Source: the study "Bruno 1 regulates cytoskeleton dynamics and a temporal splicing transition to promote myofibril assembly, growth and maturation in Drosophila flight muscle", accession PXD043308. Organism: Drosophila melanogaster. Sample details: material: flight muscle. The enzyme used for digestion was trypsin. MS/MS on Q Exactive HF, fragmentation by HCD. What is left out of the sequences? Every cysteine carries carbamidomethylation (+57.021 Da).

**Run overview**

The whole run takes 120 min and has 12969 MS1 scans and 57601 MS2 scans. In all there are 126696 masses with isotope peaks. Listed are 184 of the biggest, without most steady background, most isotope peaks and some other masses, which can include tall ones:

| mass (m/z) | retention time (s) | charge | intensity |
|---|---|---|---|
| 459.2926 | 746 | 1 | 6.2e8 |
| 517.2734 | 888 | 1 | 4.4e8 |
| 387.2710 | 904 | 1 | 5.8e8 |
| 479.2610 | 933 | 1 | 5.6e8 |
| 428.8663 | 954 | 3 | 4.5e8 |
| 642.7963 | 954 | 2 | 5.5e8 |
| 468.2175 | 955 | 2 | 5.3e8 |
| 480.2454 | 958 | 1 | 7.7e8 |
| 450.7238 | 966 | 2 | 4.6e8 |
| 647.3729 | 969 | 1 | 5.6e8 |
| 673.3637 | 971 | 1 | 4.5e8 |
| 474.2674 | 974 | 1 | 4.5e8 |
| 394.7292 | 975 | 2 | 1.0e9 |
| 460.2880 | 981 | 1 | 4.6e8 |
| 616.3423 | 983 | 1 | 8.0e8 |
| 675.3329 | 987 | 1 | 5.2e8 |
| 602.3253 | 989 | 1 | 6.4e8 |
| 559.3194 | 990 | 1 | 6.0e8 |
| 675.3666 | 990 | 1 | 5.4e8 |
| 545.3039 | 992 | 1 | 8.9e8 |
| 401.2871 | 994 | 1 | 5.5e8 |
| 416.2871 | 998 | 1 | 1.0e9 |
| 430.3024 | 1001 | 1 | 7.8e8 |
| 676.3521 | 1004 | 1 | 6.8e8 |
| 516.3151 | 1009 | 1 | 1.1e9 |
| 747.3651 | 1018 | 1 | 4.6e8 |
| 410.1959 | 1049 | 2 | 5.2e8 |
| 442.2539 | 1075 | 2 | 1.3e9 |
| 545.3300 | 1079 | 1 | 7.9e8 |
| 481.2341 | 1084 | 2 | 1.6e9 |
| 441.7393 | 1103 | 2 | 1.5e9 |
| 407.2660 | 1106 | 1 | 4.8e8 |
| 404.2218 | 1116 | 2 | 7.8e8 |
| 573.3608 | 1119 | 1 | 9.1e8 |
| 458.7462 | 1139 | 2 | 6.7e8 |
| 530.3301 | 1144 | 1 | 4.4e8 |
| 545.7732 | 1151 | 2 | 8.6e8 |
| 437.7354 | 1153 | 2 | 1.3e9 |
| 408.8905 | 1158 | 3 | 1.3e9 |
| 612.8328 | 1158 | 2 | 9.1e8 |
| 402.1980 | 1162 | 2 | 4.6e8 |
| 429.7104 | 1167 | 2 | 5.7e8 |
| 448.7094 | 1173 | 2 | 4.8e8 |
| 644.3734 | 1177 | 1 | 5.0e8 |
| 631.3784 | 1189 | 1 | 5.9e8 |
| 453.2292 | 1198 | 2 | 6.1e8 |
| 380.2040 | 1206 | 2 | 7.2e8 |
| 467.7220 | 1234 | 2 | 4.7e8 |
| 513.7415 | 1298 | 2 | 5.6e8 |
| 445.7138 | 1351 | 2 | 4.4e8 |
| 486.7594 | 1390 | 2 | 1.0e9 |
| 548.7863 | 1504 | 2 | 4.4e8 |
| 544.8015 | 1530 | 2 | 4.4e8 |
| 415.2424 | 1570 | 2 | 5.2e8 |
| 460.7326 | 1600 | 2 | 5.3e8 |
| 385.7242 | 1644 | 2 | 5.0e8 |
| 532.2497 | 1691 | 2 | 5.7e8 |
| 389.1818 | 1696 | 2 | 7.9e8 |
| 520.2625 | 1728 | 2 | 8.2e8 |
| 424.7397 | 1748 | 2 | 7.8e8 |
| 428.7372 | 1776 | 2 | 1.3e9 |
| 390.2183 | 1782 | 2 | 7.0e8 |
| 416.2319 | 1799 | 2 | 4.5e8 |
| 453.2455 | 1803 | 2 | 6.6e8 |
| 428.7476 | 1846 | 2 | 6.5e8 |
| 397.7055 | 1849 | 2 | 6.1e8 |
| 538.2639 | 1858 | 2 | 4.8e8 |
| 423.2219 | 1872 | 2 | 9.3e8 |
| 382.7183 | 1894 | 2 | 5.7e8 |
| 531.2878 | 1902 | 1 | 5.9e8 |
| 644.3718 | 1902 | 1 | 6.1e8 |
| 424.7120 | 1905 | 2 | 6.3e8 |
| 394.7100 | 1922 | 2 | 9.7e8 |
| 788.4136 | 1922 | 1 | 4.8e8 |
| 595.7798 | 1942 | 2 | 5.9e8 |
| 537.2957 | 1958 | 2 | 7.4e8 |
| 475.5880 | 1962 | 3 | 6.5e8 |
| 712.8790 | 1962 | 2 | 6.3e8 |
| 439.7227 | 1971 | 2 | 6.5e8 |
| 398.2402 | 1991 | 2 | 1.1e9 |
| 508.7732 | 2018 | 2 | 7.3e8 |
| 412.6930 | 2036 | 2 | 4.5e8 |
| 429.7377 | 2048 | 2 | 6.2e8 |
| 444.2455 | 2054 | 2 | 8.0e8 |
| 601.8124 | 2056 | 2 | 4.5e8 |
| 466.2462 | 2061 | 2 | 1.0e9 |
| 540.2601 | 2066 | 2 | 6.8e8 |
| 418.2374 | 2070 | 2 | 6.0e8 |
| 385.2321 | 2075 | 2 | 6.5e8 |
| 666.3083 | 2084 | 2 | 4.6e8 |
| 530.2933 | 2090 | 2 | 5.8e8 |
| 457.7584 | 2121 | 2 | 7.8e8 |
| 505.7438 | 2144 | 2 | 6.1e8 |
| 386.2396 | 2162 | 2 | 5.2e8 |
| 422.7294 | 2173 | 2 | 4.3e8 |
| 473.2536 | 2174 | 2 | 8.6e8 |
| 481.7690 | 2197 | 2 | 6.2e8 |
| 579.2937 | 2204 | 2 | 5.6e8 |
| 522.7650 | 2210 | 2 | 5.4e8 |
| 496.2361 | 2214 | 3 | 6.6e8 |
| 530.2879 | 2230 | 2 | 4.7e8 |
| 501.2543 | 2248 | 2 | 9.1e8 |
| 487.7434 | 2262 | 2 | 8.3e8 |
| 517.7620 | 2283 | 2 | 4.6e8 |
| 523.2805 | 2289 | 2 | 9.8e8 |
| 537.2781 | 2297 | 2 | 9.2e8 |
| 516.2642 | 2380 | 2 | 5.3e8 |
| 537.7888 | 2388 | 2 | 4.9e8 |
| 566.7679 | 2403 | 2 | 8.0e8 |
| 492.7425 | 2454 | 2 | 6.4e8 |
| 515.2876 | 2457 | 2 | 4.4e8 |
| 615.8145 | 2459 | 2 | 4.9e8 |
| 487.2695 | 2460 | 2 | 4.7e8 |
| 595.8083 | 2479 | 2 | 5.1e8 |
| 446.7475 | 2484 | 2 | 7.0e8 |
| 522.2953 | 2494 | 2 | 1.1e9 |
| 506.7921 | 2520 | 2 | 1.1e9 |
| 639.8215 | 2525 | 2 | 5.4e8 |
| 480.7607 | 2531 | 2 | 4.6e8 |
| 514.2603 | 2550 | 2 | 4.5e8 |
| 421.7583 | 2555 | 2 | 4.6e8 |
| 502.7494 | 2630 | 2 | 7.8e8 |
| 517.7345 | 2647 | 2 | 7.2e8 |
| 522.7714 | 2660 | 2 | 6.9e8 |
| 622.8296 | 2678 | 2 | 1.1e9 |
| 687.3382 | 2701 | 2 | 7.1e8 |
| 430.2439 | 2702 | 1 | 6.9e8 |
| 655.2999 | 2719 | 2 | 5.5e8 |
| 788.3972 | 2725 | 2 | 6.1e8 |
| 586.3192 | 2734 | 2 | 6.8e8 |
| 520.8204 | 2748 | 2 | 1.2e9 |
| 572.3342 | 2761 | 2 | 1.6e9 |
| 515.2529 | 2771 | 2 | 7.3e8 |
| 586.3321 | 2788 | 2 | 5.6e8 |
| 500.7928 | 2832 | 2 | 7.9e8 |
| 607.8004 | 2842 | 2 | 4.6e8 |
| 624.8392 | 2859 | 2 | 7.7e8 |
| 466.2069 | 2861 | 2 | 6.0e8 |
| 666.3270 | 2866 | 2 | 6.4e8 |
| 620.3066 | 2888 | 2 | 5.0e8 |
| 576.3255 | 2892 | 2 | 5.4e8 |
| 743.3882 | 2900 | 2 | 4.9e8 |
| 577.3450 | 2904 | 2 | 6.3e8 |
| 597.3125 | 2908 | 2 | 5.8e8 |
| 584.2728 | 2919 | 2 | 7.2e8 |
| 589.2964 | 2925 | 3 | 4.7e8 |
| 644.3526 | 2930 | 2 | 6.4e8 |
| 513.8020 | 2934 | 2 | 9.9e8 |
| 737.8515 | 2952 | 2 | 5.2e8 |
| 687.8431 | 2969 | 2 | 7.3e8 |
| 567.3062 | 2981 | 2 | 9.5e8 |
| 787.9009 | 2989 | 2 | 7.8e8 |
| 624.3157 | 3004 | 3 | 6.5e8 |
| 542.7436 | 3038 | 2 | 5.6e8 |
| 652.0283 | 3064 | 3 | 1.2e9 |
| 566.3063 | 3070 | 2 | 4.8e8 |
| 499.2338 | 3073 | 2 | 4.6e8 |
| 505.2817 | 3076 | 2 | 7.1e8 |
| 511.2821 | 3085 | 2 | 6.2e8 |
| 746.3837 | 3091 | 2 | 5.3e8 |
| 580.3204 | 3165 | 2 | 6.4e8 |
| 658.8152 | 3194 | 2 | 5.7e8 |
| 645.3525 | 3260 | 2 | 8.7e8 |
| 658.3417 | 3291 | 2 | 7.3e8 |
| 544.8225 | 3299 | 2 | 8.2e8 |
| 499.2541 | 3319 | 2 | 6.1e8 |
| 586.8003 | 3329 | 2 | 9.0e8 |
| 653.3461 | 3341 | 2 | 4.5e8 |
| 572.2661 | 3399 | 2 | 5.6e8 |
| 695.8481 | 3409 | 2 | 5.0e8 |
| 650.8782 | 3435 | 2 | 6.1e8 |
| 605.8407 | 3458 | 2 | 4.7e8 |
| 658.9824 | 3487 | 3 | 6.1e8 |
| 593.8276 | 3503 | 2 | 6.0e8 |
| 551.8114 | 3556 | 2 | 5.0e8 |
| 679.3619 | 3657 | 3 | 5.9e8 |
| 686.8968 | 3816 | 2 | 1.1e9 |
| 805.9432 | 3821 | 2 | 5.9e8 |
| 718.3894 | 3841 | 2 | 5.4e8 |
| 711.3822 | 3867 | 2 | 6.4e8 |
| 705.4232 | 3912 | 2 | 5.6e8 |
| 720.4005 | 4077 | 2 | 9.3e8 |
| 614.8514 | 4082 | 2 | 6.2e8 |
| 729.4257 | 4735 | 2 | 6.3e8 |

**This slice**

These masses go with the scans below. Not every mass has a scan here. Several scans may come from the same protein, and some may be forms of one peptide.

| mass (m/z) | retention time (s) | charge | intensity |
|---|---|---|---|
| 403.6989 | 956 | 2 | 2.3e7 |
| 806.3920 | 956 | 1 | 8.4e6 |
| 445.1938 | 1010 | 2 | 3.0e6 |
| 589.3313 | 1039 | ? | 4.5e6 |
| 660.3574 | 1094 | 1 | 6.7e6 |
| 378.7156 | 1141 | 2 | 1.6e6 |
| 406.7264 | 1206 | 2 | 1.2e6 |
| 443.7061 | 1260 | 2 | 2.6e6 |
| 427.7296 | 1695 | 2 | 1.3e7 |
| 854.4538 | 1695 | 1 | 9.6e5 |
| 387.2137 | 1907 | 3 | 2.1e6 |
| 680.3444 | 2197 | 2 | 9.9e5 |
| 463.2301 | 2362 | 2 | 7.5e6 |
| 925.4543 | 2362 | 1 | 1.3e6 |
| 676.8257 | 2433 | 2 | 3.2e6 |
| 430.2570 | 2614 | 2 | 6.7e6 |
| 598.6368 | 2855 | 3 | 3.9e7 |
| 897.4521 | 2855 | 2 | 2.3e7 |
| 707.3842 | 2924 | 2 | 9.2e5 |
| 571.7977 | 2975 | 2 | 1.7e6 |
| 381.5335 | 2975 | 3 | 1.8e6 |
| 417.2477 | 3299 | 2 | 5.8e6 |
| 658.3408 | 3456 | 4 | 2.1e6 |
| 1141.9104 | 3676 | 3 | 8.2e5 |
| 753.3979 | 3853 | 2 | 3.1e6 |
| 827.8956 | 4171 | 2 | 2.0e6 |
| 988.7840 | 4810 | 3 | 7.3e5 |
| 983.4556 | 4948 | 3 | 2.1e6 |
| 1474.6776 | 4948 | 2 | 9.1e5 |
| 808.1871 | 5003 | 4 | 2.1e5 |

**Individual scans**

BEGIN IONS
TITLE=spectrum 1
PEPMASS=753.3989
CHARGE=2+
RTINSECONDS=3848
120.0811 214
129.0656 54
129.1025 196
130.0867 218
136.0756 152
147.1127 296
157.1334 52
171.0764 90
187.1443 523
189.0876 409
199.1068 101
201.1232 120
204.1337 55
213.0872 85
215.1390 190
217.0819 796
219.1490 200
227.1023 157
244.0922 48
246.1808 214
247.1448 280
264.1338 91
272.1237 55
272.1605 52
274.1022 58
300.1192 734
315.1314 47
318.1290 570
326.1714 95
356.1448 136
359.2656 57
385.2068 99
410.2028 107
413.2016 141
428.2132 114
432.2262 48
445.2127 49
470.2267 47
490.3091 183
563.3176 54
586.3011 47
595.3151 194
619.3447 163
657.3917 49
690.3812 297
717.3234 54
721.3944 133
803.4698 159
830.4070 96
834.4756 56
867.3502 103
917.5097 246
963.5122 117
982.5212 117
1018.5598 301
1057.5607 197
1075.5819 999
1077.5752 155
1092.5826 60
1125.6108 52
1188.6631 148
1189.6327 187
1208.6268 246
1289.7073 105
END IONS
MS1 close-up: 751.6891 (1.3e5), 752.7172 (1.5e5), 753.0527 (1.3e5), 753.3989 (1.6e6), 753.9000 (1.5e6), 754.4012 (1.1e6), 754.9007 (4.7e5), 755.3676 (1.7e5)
Annotation:
y1+ 147.1127
y2+ 246.1808
y3+ 359.2656
y4+ 490.3091
y5+ 619.3447
y6+ 690.3812
y7+ 803.4698
y8+ 917.5097
y9+ 1018.5598
y10+ 1075.5819
y11+ 1188.6631
y12+ 1289.7073
b2+ 217.0819
b3+ 318.1290
y1-H2O+ 129.1025
y1-NH3+ 130.0867
y10-H2O+ 1057.5607
b3-H2O+ 300.1192
b4-H2O+ 413.2016
b5-H2O+ 470.2267
a2+ 189.0876
int(TL-CO) 187.1443
int(TL) 215.1390
int(TLG) 272.1605
int(NLAE) 428.2132
int(LAEM) 445.2127
Best candidate: SETLGTNLAEMIVK
Est. probability: 0.99
Protein: Large ribosomal subunit protein uL1m (mRpL1, Q9VHT5)
Likely interfering peptide: VFAPEEISAM(+15.99)VLGK, charge 2, m/z 753.90; its peaks: y2+ 204.1337, b2+ 247.1448, y5+ 563.3176, y7+ 721.3944, y8+ 834.4756, y9+ 963.5122

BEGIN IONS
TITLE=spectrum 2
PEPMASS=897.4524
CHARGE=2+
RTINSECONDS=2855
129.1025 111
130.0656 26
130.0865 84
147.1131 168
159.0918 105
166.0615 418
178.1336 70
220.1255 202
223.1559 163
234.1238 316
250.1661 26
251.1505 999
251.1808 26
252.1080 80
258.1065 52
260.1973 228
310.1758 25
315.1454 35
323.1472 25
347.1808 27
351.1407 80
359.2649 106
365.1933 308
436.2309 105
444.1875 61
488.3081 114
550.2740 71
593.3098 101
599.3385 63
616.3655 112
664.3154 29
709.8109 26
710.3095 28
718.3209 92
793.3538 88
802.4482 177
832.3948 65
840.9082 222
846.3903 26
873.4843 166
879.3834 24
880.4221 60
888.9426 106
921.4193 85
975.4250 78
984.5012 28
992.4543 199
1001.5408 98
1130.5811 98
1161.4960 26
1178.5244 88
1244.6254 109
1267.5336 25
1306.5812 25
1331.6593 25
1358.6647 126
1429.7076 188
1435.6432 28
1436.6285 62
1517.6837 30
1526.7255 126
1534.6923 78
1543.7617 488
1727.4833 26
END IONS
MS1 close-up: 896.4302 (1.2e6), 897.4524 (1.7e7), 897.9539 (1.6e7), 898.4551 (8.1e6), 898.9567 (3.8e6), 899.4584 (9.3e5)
Annotation:
y1+ 147.1131
y2+ 260.1973
y3+ 359.2649
y4+ 488.3081
y5+ 616.3655
y6+ 802.4482
y7+ 873.4843
y8+ 1001.5408
y9+ 1130.5811
y10+ 1244.6254
y11+ 1358.6647
y12+ 1429.7076
y13+ 1543.7617
y14++ 840.9082
b2+ 251.1505
b3+ 365.1933
b4+ 436.2309
b5+ 550.2740
b6+ 664.3154
b7+ 793.3538
b8+ 921.4193
b9+ 992.4543
b10+ 1178.5244
b11+ 1306.5812
b12+ 1435.6432
b12++ 718.3209
b13+ 1534.6923
y1-H2O+ 129.1025
y1-NH3+ 130.0865
y5-NH3+ 599.3385
y13-NH3+ 1526.7255
y14-NH3++ 832.3948
b3-H2O+ 347.1808
b9-NH3+ 975.4250
b10-NH3+ 1161.4960
b12-NH3++ 709.8109
b13-NH3+ 1517.6837
a2+ 223.1559
precursor-NH3++ 888.9426
int(HN) 252.1080
int(EQ) 258.1065
int(WQ) 315.1454
int(HNA) 323.1472
int(WQE) 444.1875
immonium W 159.0918
b12-NH3++ iso1 710.3095
Best candidate: IHNANNEQAWQEVLK
Est. probability: 0.99
Protein: Holocytochrome c-type synthase (Cchl, Q9VD55)

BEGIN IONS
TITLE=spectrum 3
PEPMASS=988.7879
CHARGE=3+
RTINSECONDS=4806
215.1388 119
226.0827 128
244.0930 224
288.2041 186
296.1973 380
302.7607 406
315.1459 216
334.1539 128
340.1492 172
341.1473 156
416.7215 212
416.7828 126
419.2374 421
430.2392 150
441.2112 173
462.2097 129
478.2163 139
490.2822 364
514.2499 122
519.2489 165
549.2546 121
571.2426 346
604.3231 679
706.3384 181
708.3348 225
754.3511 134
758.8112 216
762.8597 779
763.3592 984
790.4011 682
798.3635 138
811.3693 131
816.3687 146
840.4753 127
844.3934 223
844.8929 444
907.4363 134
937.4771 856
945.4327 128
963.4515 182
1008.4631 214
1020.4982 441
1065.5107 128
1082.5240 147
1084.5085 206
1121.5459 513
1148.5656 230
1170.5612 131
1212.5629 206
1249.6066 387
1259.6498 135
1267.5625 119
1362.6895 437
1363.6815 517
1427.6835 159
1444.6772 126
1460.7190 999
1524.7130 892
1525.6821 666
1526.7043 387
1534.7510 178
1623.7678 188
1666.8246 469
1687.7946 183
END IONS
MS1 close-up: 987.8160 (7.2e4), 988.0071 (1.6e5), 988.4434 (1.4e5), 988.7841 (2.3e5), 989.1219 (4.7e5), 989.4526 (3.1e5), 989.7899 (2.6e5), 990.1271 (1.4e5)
Annotation:
y2+ 288.2041
y3+ 419.2374
y4+ 490.2822
y5+ 604.3231
y6+ 790.4011
y7+ 937.4771
y8+ 1084.5085
y9+ 1212.5629
y11+ 1427.6835
y12+ 1524.7130
y12++ 762.8597
y13+ 1687.7946
y13++ 844.3934
b8+ 816.3687
b9+ 963.4515
y9-CH4SO+ 1148.5656
y12-CH4SO+ 1460.7190
y12-NH3++ 754.3511
y13-CH4SO+ 1623.7678
b6-H2O+ 571.2426
b8-H2O+ 798.3635
b9-H2O+ 945.4327
int(PSQQ) 441.2112
y12++ iso1 763.3592
y13++ iso1 844.8929
Best candidate: VTEDGSVQFWQYPSQQM(+15.99)FWNAMLR
Est. probability: 0.99
Protein: Holocytochrome c-type synthase (Cchl, Q9VD55)

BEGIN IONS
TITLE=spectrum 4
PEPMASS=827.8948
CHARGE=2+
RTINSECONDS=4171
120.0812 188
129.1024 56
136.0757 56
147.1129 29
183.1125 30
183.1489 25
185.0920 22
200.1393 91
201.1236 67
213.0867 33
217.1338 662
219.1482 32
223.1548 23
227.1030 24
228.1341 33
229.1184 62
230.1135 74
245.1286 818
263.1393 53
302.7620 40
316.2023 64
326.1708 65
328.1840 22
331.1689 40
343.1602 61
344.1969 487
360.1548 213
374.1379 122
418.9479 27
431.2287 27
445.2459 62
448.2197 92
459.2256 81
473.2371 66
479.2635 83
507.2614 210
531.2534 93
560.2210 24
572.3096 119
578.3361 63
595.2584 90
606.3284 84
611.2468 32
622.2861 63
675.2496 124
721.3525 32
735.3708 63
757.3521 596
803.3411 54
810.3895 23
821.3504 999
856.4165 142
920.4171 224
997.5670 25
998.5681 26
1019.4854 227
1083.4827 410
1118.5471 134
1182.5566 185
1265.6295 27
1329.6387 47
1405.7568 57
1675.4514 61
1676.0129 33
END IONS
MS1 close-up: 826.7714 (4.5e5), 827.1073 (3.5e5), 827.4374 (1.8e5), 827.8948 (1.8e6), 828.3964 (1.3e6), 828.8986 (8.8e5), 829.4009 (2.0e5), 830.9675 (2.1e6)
Annotation:
y1+ 147.1129
y3+ 448.2197
y4+ 595.2584
y6+ 821.3504
y7+ 920.4171
y8+ 1083.4827
y9+ 1182.5566
b2+ 229.1184
b3+ 326.1708
b4+ 473.2371
b5+ 572.3096
b6+ 735.3708
y1-H2O+ 129.1024
y4-CH4SO+ 531.2534
y6-CH4SO+ 757.3521
y6-H2O+ 803.3411
y7-CH4SO+ 856.4165
y8-CH4SO+ 1019.4854
y9-CH4SO+ 1118.5471
y10-CH4SO+ 1265.6295
a2+ 201.1236
a4+ 445.2459
int(PFV) 344.1969
int(DPF) 360.1548
int(PEM(+15.99)) 374.1379
int(DPFV) 459.2256
int(PFVY) 507.2614
int(PEM(+15.99)W) 560.2210
int(PFVYV) 606.3284
int(PEM(+15.99)WD) 675.2496
immonium F 120.0812
immonium Y 136.0757
Best candidate: IDPFVYVPEM(+15.99)WDK
Est. probability: 0.99
Protein: Large ribosomal subunit protein uL1m (mRpL1, Q9VHT5)

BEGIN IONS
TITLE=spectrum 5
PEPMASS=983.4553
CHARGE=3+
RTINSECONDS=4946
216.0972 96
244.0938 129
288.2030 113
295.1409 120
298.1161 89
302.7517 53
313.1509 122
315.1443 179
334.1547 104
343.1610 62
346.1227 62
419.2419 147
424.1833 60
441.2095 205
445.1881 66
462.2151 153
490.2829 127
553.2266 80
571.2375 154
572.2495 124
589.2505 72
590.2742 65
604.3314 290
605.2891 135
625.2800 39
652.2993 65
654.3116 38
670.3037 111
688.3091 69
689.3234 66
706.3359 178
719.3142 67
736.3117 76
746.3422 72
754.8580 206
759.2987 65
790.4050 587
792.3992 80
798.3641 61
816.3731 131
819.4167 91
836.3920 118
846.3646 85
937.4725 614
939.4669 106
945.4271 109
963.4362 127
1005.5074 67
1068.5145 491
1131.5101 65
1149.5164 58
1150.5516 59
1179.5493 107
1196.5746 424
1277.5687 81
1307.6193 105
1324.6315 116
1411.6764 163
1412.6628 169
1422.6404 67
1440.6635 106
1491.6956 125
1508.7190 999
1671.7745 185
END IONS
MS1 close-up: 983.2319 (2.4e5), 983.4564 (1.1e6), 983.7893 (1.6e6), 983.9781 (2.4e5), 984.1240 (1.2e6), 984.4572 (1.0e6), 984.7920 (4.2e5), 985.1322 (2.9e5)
Compared with scan 3, the neutral mass is about 16.00 Da lighter. Shared peaks include scan 3's b8+, b9+, y2+, y3+, y4+, y5+, y6+ and y7+. Moved by the same mass, divided by the ion's charge: that scan's y8+ to 1068.5145, y9+ to 1196.5746, y11+ to 1411.6764, y12+ to 1508.7190, y12++ to 754.8580.
Annotation:
y2+ 288.2030
y3+ 419.2419
y4+ 490.2829
y5+ 604.3314
y6+ 790.4050
y7+ 937.4725
y8+ 1068.5145
y9+ 1196.5746
y10+ 1324.6315
y11+ 1411.6764
y11++ 706.3359
y12+ 1508.7190
y12++ 754.8580
y13+ 1671.7745
y13++ 836.3920
b4+ 445.1881
b6+ 589.2505
b7+ 688.3091
b8+ 816.3731
b9+ 963.4362
b10+ 1149.5164
b11+ 1277.5687
b12+ 1440.6635
y9-NH3+ 1179.5493
y9-NH3++ 590.2742
y10-NH3+ 1307.6193
y10-NH3++ 654.3116
y12-NH3+ 1491.6956
y12-NH3++ 746.3422
b6-H2O+ 571.2375
b7-H2O+ 670.3037
b8-H2O+ 798.3641
b9-H2O+ 945.4271
b10-H2O+ 1131.5101
b12-H2O+ 1422.6404
int(SQ) 216.0972
int(PSQ-H2O) 295.1409
int(PSQ) 313.1509
int(WQ) 315.1443
int(FW) 334.1547
int(TED) 346.1227
int(PSQQ) 441.2095
int(QFW) 462.2151
int(PSQQM) 572.2495
int(FWQY) 625.2800
int(PSQQMF) 719.3142
Best candidate: VTEDGSVQFWQYPSQQMFWNAMLR
Est. probability: 0.99
Protein: Holocytochrome c-type synthase (Cchl, Q9VD55)

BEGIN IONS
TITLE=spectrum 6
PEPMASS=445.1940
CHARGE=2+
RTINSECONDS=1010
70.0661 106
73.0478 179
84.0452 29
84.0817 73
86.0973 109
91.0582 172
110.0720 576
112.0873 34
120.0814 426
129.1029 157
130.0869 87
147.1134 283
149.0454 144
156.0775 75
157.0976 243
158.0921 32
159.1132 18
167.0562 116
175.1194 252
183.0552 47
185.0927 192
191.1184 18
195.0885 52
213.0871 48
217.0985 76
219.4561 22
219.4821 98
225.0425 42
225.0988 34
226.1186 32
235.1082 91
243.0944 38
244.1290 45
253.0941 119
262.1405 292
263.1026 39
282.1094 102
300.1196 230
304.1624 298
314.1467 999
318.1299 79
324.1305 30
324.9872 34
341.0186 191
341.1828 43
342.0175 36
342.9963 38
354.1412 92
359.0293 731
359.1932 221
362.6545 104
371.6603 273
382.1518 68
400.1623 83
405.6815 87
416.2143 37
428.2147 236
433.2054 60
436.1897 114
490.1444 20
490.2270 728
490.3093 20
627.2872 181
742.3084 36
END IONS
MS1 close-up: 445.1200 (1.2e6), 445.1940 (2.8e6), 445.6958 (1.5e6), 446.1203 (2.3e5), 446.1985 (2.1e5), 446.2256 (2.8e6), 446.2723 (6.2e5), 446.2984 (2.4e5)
Annotation:
y1+ 175.1194
y2+ 304.1624
y3+ 433.2054
y4+ 490.2270
y5+ 627.2872
y5++ 314.1467
y6+ 742.3084
y6++ 371.6603
b2+ 263.1026
b3+ 400.1623
y1-NH3+ 158.0921
y6-H2O++ 362.6545
b3-H2O+ 382.1518
a2+ 235.1082
precursor-H2O++ 436.1897
int(HG) 195.0885
int(DH-CO) 225.0988
int(DH) 253.0941
int(HGE) 324.1305
immonium E-H2O 84.0452
immonium H 110.0720
immonium R-NH3 112.0873
immonium F 120.0814
Best candidate: FDHGEER
Est. probability: 0.99
Protein: Large ribosomal subunit protein uL1m (mRpL1, Q9VHT5)

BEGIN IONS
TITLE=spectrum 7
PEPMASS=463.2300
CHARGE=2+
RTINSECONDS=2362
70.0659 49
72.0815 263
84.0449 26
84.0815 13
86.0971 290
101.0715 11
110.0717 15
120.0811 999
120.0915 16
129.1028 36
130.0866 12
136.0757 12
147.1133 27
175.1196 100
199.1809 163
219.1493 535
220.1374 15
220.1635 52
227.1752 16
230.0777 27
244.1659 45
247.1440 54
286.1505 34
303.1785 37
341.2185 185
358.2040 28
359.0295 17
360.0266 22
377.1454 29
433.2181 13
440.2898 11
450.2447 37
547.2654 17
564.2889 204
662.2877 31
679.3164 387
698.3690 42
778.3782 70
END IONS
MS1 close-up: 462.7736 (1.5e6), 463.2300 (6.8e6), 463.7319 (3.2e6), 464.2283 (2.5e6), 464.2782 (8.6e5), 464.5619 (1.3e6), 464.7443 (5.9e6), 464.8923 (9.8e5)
Annotation:
y1+ 175.1196
y2+ 303.1785
y3+ 450.2447
y4+ 564.2889
y5+ 679.3164
y6+ 778.3782
b2+ 247.1440
y2-NH3+ 286.1505
y3-NH3+ 433.2181
y4-NH3+ 547.2654
y5-NH3+ 662.2877
a2+ 219.1493
int(DN) 230.0777
int(DNF) 377.1454
immonium V 72.0815
immonium Q-NH3 84.0449
immonium Q 101.0715
immonium F 120.0811
Best candidate: FVDNFQR
Est. probability: 0.99
Protein: Large ribosomal subunit protein uL1m (mRpL1, Q9VHT5)

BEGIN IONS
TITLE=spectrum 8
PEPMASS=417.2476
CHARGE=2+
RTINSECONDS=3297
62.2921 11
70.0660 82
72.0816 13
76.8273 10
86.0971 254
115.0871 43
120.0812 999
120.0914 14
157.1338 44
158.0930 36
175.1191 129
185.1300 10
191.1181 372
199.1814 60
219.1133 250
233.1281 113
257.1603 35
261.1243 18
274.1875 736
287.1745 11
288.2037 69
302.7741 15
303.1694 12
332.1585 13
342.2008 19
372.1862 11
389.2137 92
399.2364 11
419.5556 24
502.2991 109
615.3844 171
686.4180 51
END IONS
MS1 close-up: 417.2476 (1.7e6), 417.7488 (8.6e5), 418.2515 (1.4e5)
Annotation:
y1+ 175.1191
y2+ 274.1875
y3+ 389.2137
y4+ 502.2991
y5+ 615.3844
y6+ 686.4180
b2+ 219.1133
y1-NH3+ 158.0930
y2-NH3+ 257.1603
y3-NH3+ 372.1862
a2+ 191.1181
int(AL-CO) 157.1338
int(AL) 185.1300
int(LLD) 342.2008
immonium V 72.0816
immonium L/I 86.0971
immonium F 120.0812
Best candidate: FALLDVR
Est. probability: 0.99
Protein: Holocytochrome c-type synthase (Cchl, Q9VD55)

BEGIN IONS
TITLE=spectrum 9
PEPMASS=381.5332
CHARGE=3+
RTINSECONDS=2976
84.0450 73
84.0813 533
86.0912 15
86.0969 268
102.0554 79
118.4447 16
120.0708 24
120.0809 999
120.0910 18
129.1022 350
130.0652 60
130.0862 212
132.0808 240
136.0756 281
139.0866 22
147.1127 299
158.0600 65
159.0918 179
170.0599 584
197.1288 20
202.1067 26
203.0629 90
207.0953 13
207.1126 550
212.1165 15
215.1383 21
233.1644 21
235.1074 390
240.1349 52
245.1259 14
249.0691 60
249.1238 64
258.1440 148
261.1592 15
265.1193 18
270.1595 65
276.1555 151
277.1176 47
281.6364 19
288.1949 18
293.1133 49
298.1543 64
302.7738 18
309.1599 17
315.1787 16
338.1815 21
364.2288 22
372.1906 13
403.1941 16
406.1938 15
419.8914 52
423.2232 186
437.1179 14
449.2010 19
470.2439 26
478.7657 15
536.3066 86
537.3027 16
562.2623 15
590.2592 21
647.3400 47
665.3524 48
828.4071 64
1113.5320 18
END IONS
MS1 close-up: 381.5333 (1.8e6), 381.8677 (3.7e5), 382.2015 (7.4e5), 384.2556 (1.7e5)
Annotation:
y1+ 147.1127
y2+ 276.1555
y3+ 423.2232
y3++ 212.1165
y4+ 536.3066
y5+ 665.3524
y6+ 828.4071
y7++ 478.7657
b2+ 315.1787
y1-H2O+ 129.1022
y1-NH3+ 130.0862
y2-H2O+ 258.1440
y3-NH3+ 406.1938
y5-H2O+ 647.3400
y7-NH3++ 470.2439
b2-NH3+ 298.1543
b4-NH3+ 590.2592
int(LF-CO) 233.1644
int(FE-CO) 249.1238
int(LF) 261.1592
int(YE-CO) 265.1193
int(FE) 277.1176
int(YE) 293.1133
immonium E-H2O 84.0450
immonium K-NH3 84.0813
immonium L/I 86.0969
immonium E 102.0554
immonium F 120.0809
immonium Y 136.0756
immonium W 159.0918
Best candidate: WKYELFEK
Est. probability: 0.99
Protein: Holocytochrome c-type synthase (Cchl, Q9VD55)

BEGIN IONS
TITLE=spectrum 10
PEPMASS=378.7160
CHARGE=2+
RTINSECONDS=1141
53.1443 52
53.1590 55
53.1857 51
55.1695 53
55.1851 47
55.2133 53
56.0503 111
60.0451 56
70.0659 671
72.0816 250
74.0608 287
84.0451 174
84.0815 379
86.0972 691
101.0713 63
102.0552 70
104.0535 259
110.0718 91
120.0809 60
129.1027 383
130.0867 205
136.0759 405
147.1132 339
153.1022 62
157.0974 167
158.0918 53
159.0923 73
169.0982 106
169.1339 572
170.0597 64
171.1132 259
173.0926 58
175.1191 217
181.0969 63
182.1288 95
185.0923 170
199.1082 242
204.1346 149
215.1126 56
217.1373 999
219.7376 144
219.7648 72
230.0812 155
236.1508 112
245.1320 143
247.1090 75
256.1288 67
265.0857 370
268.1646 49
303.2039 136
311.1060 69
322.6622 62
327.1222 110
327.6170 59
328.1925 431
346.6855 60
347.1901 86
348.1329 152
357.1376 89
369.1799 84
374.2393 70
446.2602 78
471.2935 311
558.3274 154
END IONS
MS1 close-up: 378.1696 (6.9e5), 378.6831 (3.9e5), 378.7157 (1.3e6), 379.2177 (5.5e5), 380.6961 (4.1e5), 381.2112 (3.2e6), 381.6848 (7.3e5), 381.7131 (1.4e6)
Annotation:
y1+ 147.1132
y2+ 204.1346
y3+ 303.2039
y4+ 374.2393
y5+ 471.2935
y5++ 236.1508
y6+ 558.3274
y7++ 328.1925
b2+ 199.1082
y1-H2O+ 129.1027
y1-NH3+ 130.0867
b2-H2O+ 181.0969
a1+ 74.0608
a2+ 171.1132
int(SPA) 256.1288
int(PAV) 268.1646
immonium S 60.0451
immonium P 70.0659
immonium V 72.0816
immonium K-NH3 84.0815
Best candidate: TPSPAVGK
Est. probability: 0.99
Protein: EG:152A3.3 protein (EG:152A3.3, O46052)

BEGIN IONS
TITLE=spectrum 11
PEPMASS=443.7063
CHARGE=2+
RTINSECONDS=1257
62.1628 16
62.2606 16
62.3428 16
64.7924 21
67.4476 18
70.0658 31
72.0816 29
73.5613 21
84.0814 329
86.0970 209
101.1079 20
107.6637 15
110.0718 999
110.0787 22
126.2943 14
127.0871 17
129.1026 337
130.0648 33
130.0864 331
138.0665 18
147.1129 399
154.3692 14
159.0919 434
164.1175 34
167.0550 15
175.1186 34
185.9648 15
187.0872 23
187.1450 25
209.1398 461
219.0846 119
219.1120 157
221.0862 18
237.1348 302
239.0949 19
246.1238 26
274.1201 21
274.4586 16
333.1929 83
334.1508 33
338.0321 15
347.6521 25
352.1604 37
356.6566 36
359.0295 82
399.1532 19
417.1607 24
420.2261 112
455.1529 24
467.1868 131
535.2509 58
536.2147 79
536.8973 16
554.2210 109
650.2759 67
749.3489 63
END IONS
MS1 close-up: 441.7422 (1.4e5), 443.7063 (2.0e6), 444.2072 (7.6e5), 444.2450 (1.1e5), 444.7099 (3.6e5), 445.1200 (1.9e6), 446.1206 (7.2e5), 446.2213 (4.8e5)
Annotation:
y1+ 147.1129
y2+ 333.1929
y3+ 420.2261
y4+ 535.2509
y5+ 650.2759
y6+ 749.3489
b2+ 237.1348
b3+ 352.1604
b4+ 467.1868
b5+ 554.2210
y1-H2O+ 129.1026
y1-NH3+ 130.0864
b3-H2O+ 334.1508
b5-H2O+ 536.2147
a2+ 209.1398
int(SW-CO) 246.1238
int(SW) 274.1201
int(VDDS) 417.1607
immonium V 72.0816
immonium K-NH3 84.0814
immonium K 101.1079
immonium H 110.0718
immonium W 159.0919
Best candidate: HVDDSWK
Est. probability: 0.99
Protein: Large ribosomal subunit protein uL1m (mRpL1, Q9VHT5)

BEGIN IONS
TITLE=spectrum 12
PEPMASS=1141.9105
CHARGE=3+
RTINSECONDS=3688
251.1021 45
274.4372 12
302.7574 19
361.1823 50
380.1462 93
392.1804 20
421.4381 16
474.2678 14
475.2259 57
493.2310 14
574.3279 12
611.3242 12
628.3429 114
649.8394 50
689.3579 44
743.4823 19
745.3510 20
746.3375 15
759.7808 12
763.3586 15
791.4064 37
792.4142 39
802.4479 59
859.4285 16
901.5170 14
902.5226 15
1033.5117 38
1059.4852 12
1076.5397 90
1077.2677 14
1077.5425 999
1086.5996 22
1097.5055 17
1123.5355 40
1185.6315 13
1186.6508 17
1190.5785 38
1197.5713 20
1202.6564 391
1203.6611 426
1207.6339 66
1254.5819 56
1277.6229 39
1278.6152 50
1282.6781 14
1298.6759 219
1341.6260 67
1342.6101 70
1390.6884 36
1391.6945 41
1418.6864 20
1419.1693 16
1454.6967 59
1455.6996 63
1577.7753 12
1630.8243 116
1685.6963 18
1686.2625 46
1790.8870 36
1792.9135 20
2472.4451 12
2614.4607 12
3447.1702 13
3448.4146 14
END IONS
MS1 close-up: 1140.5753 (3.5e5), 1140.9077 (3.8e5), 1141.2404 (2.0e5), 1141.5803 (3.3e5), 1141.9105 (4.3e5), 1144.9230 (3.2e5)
Annotation: -
Best candidate: unassigned

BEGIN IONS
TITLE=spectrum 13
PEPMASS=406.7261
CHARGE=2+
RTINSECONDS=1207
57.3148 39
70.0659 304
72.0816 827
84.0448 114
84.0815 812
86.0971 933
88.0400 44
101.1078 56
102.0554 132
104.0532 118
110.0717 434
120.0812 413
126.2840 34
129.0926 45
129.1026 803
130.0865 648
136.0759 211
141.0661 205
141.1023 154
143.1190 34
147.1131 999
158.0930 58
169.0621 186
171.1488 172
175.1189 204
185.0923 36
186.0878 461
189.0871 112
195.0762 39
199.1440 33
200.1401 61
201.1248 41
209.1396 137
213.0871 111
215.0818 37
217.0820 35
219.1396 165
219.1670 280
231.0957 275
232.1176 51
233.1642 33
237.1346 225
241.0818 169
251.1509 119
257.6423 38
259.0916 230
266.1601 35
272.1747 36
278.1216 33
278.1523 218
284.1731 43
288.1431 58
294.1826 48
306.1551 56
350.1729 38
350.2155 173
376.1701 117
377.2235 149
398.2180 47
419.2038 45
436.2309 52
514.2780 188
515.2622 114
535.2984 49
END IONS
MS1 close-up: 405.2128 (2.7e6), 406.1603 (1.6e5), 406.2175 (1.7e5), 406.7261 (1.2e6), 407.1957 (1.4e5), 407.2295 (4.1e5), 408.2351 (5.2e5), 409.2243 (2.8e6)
Annotation:
y1+ 147.1131
y2+ 278.1523
y3+ 377.2235
y4+ 514.2780
y4++ 257.6423
b2+ 186.0878
b4+ 436.2309
b5+ 535.2984
y1-H2O+ 129.1026
y1-NH3+ 130.0865
b2-NH3+ 169.0621
b4-NH3+ 419.2038
a2+ 158.0930
precursor-NH3++ 398.2180
int(HV-CO) 209.1396
int(HV) 237.1346
int(IH) 251.1509
immonium V 72.0816
immonium K-NH3 84.0815
immonium L/I 86.0971
immonium K 101.1078
immonium M 104.0532
immonium H 110.0717
Best candidate: ANIHVMK
Est. probability: 0.99
Protein: EG:152A3.3 protein (EG:152A3.3, O46052)

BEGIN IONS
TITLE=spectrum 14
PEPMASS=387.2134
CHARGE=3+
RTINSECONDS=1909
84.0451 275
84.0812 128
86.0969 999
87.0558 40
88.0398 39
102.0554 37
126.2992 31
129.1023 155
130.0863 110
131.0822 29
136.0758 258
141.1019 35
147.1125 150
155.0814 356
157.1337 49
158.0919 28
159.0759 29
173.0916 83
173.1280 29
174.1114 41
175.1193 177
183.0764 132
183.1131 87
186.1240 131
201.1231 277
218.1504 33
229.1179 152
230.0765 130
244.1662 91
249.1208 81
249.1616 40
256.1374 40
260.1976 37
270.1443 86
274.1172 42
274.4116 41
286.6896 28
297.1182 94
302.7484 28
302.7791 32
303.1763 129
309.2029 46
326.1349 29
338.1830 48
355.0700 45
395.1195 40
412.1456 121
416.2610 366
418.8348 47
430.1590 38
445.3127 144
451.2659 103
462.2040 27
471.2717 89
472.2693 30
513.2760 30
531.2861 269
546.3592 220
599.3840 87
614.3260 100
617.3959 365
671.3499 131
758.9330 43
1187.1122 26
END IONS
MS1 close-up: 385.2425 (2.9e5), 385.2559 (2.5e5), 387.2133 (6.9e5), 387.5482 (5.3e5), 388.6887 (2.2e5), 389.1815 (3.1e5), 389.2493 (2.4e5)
Annotation: -
Best candidate: unknown

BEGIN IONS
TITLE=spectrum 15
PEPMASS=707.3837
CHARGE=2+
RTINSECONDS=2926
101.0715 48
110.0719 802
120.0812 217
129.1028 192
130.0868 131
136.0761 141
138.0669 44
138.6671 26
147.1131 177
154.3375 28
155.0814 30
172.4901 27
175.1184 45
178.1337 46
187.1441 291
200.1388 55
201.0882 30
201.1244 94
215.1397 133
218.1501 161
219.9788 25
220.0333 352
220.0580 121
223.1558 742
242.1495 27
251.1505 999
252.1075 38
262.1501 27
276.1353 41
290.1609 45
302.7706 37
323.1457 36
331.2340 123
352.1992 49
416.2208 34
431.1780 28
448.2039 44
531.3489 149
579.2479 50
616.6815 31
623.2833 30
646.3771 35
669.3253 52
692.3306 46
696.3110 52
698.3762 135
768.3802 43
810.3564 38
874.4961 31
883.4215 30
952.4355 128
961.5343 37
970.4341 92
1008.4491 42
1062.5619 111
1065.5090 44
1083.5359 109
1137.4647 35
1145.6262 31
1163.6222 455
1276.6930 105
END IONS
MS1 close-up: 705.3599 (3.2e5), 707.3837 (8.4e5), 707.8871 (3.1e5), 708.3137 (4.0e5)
Annotation:
y1+ 147.1131
y2+ 218.1501
y3+ 331.2340
y5+ 531.3489
y6+ 646.3771
y8+ 874.4961
y9+ 961.5343
y10+ 1062.5619
y11+ 1163.6222
y12+ 1276.6930
b2+ 251.1505
b3+ 352.1992
b6+ 669.3253
b7+ 768.3802
b8+ 883.4215
b9+ 970.4341
b10+ 1083.5359
y1-H2O+ 129.1028
y1-NH3+ 130.0868
y2-H2O+ 200.1388
y2-NH3+ 201.1244
y11-H2O+ 1145.6262
b9-H2O+ 952.4355
b10-H2O+ 1065.5090
a2+ 223.1558
precursor-H2O++ 698.3762
int(LT-CO) 187.1441
int(LT) 215.1397
int(SEVD) 431.1780
immonium H 110.0719
Best candidate: HLTTSEVDSLLAK
Est. probability: 0.99
Protein: Nondiscriminating glutamyl-tRNA synthetase EARS2, mitochondrial (CG4573-RA, B5RJ44)

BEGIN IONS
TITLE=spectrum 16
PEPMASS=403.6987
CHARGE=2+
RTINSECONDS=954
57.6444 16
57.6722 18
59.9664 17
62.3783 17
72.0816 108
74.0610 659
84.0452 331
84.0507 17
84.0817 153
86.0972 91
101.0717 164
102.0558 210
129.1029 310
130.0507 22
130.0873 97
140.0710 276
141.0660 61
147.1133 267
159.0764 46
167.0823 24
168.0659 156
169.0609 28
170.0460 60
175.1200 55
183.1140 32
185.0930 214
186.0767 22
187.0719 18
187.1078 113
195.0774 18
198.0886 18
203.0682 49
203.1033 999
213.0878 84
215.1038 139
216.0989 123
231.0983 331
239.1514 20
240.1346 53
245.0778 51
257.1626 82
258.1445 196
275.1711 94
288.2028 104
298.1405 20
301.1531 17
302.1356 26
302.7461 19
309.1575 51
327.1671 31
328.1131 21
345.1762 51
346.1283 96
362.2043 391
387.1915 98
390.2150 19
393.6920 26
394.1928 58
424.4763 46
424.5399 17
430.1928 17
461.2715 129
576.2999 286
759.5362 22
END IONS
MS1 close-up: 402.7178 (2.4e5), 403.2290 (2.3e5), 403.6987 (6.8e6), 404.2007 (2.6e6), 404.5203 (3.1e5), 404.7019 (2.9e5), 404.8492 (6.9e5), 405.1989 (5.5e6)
Annotation:
y1+ 147.1133
y2+ 275.1711
y3+ 362.2043
y4+ 461.2715
y5+ 576.2999
b2+ 231.0983
b3+ 346.1283
y1-H2O+ 129.1029
y1-NH3+ 130.0873
y2-H2O+ 257.1626
y2-NH3+ 258.1445
y3-NH3+ 345.1762
b2-H2O+ 213.0878
b3-H2O+ 328.1131
a1+ 74.0610
a2+ 203.1033
int(VS) 187.1078
int(SQ-H2O) 198.0886
int(DV) 215.1038
int(SQ) 216.0989
int(ED) 245.0778
int(DVS) 302.1356
int(DVSQ) 430.1928
immonium V 72.0816
immonium E-H2O 84.0452
immonium K-NH3 84.0817
immonium Q 101.0717
immonium E 102.0558
Best candidate: TEDVSQK
Est. probability: 0.99
Protein: Holocytochrome c-type synthase (Cchl, Q9VD55)

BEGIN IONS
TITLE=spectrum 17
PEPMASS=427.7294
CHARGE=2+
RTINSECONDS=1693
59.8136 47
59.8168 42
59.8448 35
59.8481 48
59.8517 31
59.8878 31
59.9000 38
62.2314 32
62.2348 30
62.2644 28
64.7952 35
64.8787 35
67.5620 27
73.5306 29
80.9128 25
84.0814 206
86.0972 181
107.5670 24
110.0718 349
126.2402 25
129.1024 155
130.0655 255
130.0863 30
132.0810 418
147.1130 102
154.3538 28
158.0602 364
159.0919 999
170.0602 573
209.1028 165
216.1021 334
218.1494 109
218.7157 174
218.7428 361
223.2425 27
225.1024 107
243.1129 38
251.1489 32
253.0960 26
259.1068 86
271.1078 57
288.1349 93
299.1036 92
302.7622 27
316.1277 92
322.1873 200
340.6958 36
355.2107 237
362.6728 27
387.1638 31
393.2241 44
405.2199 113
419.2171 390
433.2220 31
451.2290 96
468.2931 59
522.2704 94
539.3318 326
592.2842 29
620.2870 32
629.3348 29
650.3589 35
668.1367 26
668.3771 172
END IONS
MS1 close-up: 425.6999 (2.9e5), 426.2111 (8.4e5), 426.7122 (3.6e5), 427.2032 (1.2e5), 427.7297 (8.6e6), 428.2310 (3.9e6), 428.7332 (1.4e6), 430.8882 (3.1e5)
Annotation:
y1+ 147.1130
y2+ 218.1494
y3+ 355.2107
y4+ 468.2931
y5+ 539.3318
y6+ 668.3771
b2+ 316.1277
b3+ 387.1638
y1-H2O+ 129.1024
y1-NH3+ 130.0863
y6-H2O+ 650.3589
a2+ 288.1349
precursor-NH3++ 419.2171
int(ALH) 322.1873
int(ALHA) 393.2241
int(EALH) 451.2290
immonium K-NH3 84.0814
immonium L/I 86.0972
immonium H 110.0718
immonium W 159.0919
Best candidate: WEALHAK
Est. probability: 0.99
Protein: Holocytochrome c-type synthase (Cchl, Q9VD55)

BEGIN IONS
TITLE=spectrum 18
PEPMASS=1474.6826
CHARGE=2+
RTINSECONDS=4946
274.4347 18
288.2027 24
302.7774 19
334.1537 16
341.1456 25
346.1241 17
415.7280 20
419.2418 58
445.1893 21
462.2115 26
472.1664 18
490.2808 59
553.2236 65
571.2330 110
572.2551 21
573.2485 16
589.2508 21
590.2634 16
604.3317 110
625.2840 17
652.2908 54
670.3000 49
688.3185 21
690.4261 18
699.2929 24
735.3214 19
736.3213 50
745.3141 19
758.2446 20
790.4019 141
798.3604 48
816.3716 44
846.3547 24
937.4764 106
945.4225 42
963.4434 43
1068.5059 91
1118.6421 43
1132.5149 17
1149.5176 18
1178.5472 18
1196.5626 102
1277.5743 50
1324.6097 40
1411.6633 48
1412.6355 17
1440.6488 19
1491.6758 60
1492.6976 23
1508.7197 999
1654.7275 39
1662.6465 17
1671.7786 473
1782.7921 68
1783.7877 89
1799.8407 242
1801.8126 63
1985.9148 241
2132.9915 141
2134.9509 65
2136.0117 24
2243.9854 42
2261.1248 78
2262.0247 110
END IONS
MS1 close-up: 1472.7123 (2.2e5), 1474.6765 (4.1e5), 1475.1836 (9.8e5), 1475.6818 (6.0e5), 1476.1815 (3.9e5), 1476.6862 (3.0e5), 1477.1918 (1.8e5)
Same neutral mass as scan 5, in a different charge state and at about the same time. The peaks in common include scan 5's y6+, y7+, y8+, y9+, y10+, y11+, y12+ and y13+.
Annotation:
y2+ 288.2027
y3+ 419.2418
y4+ 490.2808
y5+ 604.3317
y6+ 790.4019
y7+ 937.4764
y8+ 1068.5059
y9+ 1196.5626
y10+ 1324.6097
y11+ 1411.6633
y12+ 1508.7197
y13+ 1671.7786
y14+ 1799.8407
y15+ 1985.9148
y16+ 2132.9915
b4+ 445.1893
b6+ 589.2508
b7+ 688.3185
b8+ 816.3716
b9+ 963.4434
b10+ 1149.5176
b11+ 1277.5743
b12+ 1440.6488
y12-NH3+ 1491.6758
y13-NH3+ 1654.7275
y14-NH3+ 1782.7921
y17-NH3+ 2243.9854
b6-H2O+ 571.2330
b7-H2O+ 670.3000
b8-H2O+ 798.3604
b9-H2O+ 945.4225
b10-NH3+ 1132.5149
int(FW) 334.1537
int(TED) 346.1241
int(QFW) 462.2115
y14-NH3+ iso1 1783.7877
Best candidate: VTEDGSVQFWQYPSQQMFWNAMLR
Est. probability: 0.99
Protein: Holocytochrome c-type synthase (Cchl, Q9VD55)

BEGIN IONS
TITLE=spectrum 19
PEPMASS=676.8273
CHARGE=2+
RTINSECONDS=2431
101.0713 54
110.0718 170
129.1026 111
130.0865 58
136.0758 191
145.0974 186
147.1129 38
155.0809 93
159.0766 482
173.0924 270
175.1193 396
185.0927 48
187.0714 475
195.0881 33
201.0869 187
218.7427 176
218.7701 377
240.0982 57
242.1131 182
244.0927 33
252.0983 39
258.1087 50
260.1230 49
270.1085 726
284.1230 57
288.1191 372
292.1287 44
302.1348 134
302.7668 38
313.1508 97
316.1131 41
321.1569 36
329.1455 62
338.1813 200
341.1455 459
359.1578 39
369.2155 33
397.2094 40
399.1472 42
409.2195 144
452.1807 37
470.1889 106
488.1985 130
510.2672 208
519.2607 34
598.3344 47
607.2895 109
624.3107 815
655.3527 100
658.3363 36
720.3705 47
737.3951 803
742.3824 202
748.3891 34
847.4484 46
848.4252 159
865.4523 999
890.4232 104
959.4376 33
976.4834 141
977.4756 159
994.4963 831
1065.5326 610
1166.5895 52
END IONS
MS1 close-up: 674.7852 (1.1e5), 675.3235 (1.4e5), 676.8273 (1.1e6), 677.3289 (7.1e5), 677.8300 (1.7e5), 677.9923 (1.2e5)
Annotation:
y1+ 175.1193
y2+ 338.1813
y3+ 409.2195
y4+ 510.2672
y5+ 624.3107
y6+ 737.3951
y7+ 865.4523
y8+ 994.4963
y9+ 1065.5326
y10+ 1166.5895
b2+ 187.0714
b3+ 288.1191
b4+ 359.1578
b5+ 488.1985
y2-NH3+ 321.1569
y5-NH3+ 607.2895
y6-NH3+ 720.3705
y7-H2O+ 847.4484
y7-NH3+ 848.4252
y8-H2O+ 976.4834
y8-NH3+ 977.4756
b3-H2O+ 270.1085
b4-H2O+ 341.1455
b5-H2O+ 470.1889
a2+ 159.0766
a3+ 260.1230
int(AT-CO) 145.0974
int(AT-H2O) 155.0809
int(AT) 173.0924
int(AE) 201.0869
int(EQ-H2O) 240.0982
int(EQ) 258.1087
int(TAE-H2O) 284.1230
int(TAE) 302.1348
int(AEQ) 329.1455
immonium Q 101.0713
immonium Y 136.0758
Best candidate: DATAEQINTAYR
Est. probability: 0.99
Protein: LD27406p (Dmel\CG8531, Q7K0W1)

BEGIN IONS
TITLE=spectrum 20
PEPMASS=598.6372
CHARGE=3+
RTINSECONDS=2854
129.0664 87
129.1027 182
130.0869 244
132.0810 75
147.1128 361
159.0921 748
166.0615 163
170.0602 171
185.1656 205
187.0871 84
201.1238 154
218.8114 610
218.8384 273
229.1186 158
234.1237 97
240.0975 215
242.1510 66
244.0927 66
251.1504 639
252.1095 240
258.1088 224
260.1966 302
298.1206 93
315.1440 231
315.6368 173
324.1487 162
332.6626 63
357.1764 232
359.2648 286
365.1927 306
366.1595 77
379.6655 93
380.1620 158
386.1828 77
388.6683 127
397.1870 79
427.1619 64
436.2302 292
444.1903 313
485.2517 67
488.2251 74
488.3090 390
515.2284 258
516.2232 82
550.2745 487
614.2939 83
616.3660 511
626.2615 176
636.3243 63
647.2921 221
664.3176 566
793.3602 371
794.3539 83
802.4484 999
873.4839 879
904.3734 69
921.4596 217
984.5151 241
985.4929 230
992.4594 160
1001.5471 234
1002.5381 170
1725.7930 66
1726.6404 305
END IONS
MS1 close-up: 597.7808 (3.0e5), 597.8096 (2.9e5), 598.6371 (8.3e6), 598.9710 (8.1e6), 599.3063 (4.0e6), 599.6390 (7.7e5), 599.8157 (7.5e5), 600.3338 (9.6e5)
Same neutral mass as scan 2, in a different charge state and at about the same time. Recurring here: that scan's y1+, y2+, y3+, y4+, y5+, y6+, y7+ and y8+.
Annotation:
y1+ 147.1128
y2+ 260.1966
y3+ 359.2648
y4+ 488.3090
y5+ 616.3660
y6+ 802.4484
y7+ 873.4839
y8+ 1001.5471
b2+ 251.1504
b3+ 365.1927
b4+ 436.2302
b5+ 550.2745
b6+ 664.3176
b6++ 332.6626
b7+ 793.3602
b7++ 397.1870
b9+ 992.4594
y1-H2O+ 129.1027
y1-NH3+ 130.0869
y8-NH3+ 984.5151
b6-NH3+ 647.2921
b6-NH3++ 324.1487
b7-NH3++ 388.6683
a6+ 636.3243
int(EV-CO) 201.1238
int(EV) 229.1186
int(EQ-H2O) 240.0975
int(NE) 244.0927
int(HN) 252.1095
int(EQ) 258.1088
int(WQ) 315.1440
int(QEV) 357.1764
int(QAW) 386.1828
int(WQE) 444.1903
int(EQAW) 515.2284
immonium W 159.0921
Best candidate: IHNANNEQAWQEVLK
Est. probability: 0.99
Protein: Holocytochrome c-type synthase (Cchl, Q9VD55)

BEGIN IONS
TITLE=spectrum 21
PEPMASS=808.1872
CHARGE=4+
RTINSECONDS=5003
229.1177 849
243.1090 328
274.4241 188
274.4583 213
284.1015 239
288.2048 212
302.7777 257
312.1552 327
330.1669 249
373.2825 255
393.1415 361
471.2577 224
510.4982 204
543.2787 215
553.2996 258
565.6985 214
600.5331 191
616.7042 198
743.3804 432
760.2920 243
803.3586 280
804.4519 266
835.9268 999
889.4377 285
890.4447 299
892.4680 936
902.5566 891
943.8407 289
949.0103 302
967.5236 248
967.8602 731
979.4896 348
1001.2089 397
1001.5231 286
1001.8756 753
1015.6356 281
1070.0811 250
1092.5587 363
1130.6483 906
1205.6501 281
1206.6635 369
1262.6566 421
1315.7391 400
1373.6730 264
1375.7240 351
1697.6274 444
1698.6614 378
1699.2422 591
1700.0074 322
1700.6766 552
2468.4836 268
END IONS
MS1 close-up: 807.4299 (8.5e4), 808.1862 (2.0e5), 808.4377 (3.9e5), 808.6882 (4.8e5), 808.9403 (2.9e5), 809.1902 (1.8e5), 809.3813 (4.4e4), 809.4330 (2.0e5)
Annotation:
y12++ 743.3804
y14++ 835.9268
y15++ 892.4680
y16++ 949.0103
y24+++ 943.8407
y25+++ 967.5236
y26+++ 1001.2089
b2+ 229.1177
b3+ 330.1669
b9+ 979.4896
b10+ 1092.5587
b11+ 1205.6501
b3-H2O+ 312.1552
y25+++ iso1 967.8602
b11+ iso1 1206.6635
Best candidate: DLTAEQLAHLLQLINAIQDFHKDELNVK
Est. probability: 0.90
Protein: Nondiscriminating glutamyl-tRNA synthetase EARS2, mitochondrial (CG4573-RA, B5RJ44)

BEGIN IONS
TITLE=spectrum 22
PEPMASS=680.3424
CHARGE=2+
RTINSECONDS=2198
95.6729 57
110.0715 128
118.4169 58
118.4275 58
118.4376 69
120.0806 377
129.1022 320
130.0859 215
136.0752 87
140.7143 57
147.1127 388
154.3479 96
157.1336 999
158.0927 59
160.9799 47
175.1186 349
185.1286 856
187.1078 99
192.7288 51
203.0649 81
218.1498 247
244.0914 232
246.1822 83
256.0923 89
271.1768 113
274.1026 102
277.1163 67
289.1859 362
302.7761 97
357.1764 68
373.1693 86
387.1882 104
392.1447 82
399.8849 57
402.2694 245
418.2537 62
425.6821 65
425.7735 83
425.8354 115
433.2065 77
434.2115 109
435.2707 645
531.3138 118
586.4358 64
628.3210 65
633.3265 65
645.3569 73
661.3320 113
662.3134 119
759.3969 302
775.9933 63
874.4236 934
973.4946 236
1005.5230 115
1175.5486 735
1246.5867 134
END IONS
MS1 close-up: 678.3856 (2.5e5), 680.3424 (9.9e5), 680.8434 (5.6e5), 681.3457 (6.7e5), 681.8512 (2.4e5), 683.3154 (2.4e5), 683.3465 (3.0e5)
Annotation:
y1+ 147.1127
y2+ 218.1498
y3+ 289.1859
y4+ 402.2694
y5+ 531.3138
y6+ 645.3569
y7+ 759.3969
y8+ 874.4236
y9+ 973.4946
y11+ 1175.5486
y12+ 1246.5867
b2+ 185.1286
b4+ 387.1882
y1-H2O+ 129.1022
y1-NH3+ 130.0859
y3-H2O+ 271.1768
y6-NH3+ 628.3210
a2+ 157.1336
int(SD) 203.0649
int(NE) 244.0914
int(ASD-H2O) 256.0923
int(ASD) 274.1026
int(NEI) 357.1764
int(ASDV) 373.1693
Best candidate: IASDVDNNEIAAK
Est. probability: 0.99
Protein: Vesicle-fusing ATPase 2 (Nsf2, P54351)

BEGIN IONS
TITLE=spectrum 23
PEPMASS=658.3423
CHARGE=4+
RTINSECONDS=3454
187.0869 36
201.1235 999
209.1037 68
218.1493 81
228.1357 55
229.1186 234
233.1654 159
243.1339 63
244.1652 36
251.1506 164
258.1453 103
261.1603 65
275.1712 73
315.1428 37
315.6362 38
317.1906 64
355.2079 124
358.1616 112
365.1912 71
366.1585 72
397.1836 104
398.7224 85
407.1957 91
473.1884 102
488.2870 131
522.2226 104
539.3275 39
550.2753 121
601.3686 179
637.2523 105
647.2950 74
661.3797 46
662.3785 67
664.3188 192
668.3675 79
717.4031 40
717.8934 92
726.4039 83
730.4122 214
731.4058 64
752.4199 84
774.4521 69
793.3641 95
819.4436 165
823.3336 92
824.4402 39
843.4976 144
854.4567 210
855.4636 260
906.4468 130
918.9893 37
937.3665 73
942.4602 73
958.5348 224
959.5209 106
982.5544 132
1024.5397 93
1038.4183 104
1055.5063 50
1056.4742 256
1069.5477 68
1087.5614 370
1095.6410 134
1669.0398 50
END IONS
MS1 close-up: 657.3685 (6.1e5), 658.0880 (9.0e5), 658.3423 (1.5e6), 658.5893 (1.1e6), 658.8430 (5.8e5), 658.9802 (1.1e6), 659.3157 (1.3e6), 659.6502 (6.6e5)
Annotation:
y2+ 218.1493
y3+ 355.2079
y5+ 539.3275
y6+ 668.3675
y7+ 854.4567
y8+ 982.5544
y9+ 1095.6410
y11++ 662.3785
y12++ 726.4039
y13++ 819.4436
y15++ 918.9893
b2+ 251.1506
b3+ 365.1912
b5+ 550.2753
b6+ 664.3188
b7+ 793.3641
b7++ 397.1836
y2-NH3+ 201.1235
y12-H2O++ 717.4031
y12-NH3++ 717.8934
b6-NH3+ 647.2950
int(HA) 209.1037
int(EV) 229.1186
int(WQ) 315.1428
y7+ iso1 855.4636
Best candidate: IHNANNEQAWQEVLKWEALHAK selected as M+1
Est. probability: 0.99
Protein: Holocytochrome c-type synthase (Cchl, Q9VD55)

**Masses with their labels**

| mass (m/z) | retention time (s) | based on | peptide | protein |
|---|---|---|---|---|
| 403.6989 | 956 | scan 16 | TEDVSQK | Cchl |
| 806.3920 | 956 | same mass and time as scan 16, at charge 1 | TEDVSQK | Cchl |
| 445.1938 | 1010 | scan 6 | FDHGEER | mRpL1 |
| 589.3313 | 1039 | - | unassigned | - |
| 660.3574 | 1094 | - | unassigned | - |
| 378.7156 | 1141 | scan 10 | TPSPAVGK | EG:152A3.3 |
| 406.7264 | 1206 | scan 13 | ANIHVMK | EG:152A3.3 |
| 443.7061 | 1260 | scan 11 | HVDDSWK | mRpL1 |
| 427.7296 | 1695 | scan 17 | WEALHAK | Cchl |
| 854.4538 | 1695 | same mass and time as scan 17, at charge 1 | WEALHAK | Cchl |
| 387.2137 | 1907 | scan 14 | unassigned | - |
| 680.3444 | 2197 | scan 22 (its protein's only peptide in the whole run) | IASDVDNNEIAAK | Nsf2 (rests on one peptide) |
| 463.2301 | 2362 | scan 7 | FVDNFQR | mRpL1 |
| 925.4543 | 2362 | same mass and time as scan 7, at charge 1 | FVDNFQR | mRpL1 |
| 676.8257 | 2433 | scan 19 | DATAEQINTAYR | LD27406p (Q7K0W1) |
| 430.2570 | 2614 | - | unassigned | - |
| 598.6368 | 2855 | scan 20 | IHNANNEQAWQEVLK | Cchl |
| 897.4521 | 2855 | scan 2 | IHNANNEQAWQEVLK | Cchl |
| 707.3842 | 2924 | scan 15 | HLTTSEVDSLLAK | Nondiscriminating glutamyl-tRNA synthetase EARS2, mitochondrial (B5RJ44) |
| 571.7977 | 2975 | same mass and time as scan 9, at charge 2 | WKYELFEK | Cchl |
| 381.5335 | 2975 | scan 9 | WKYELFEK | Cchl |
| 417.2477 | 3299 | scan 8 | FALLDVR | Cchl |
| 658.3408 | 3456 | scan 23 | IHNANNEQAWQEVLKWEALHAK selected as M+1 | Cchl |
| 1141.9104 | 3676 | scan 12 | unassigned | - |
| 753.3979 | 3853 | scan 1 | SETLGTNLAEMIVK | mRpL1 |
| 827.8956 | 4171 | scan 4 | IDPFVYVPEM(+15.99)WDK | mRpL1 |
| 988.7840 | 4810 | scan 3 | VTEDGSVQFWQYPSQQM(+15.99)FWNAMLR | Cchl |
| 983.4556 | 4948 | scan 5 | VTEDGSVQFWQYPSQQMFWNAMLR | Cchl |
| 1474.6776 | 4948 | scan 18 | VTEDGSVQFWQYPSQQMFWNAMLR | Cchl |
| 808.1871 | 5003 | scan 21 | DLTAEQLAHLLQLINAIQDFHKDELNVK | Nondiscriminating glutamyl-tRNA synthetase EARS2, mitochondrial (B5RJ44) |

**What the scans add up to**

- Scans 1, 4, 6, 7 and 11: 5 peptides of Large ribosomal subunit protein uL1m (mRpL1, Q9VHT5). These scans cover residues 73-79, 138-144, 152-158, 229-242 and 316-328 of its 354 residues.
- Scans 2, 3, 5, 8, 9, 16, 17, 18, 20 and 23: 7 peptides of Holocytochrome c-type synthase (Cchl, Q9VD55). These scans cover residues 104-127, 134-140, 148-169, 234-240 and 260-267 of its 281 residues.
- Scans 10 and 13: 2 peptides of EG:152A3.3 protein (EG:152A3.3, O46052). These scans cover residues 76-82 and 202-209 of its 371 residues.
- Scans 15 and 21: 2 peptides of Nondiscriminating glutamyl-tRNA synthetase EARS2, mitochondrial (CG4573-RA, B5RJ44). These scans cover residues 171-183 and 439-466 of its 529 residues.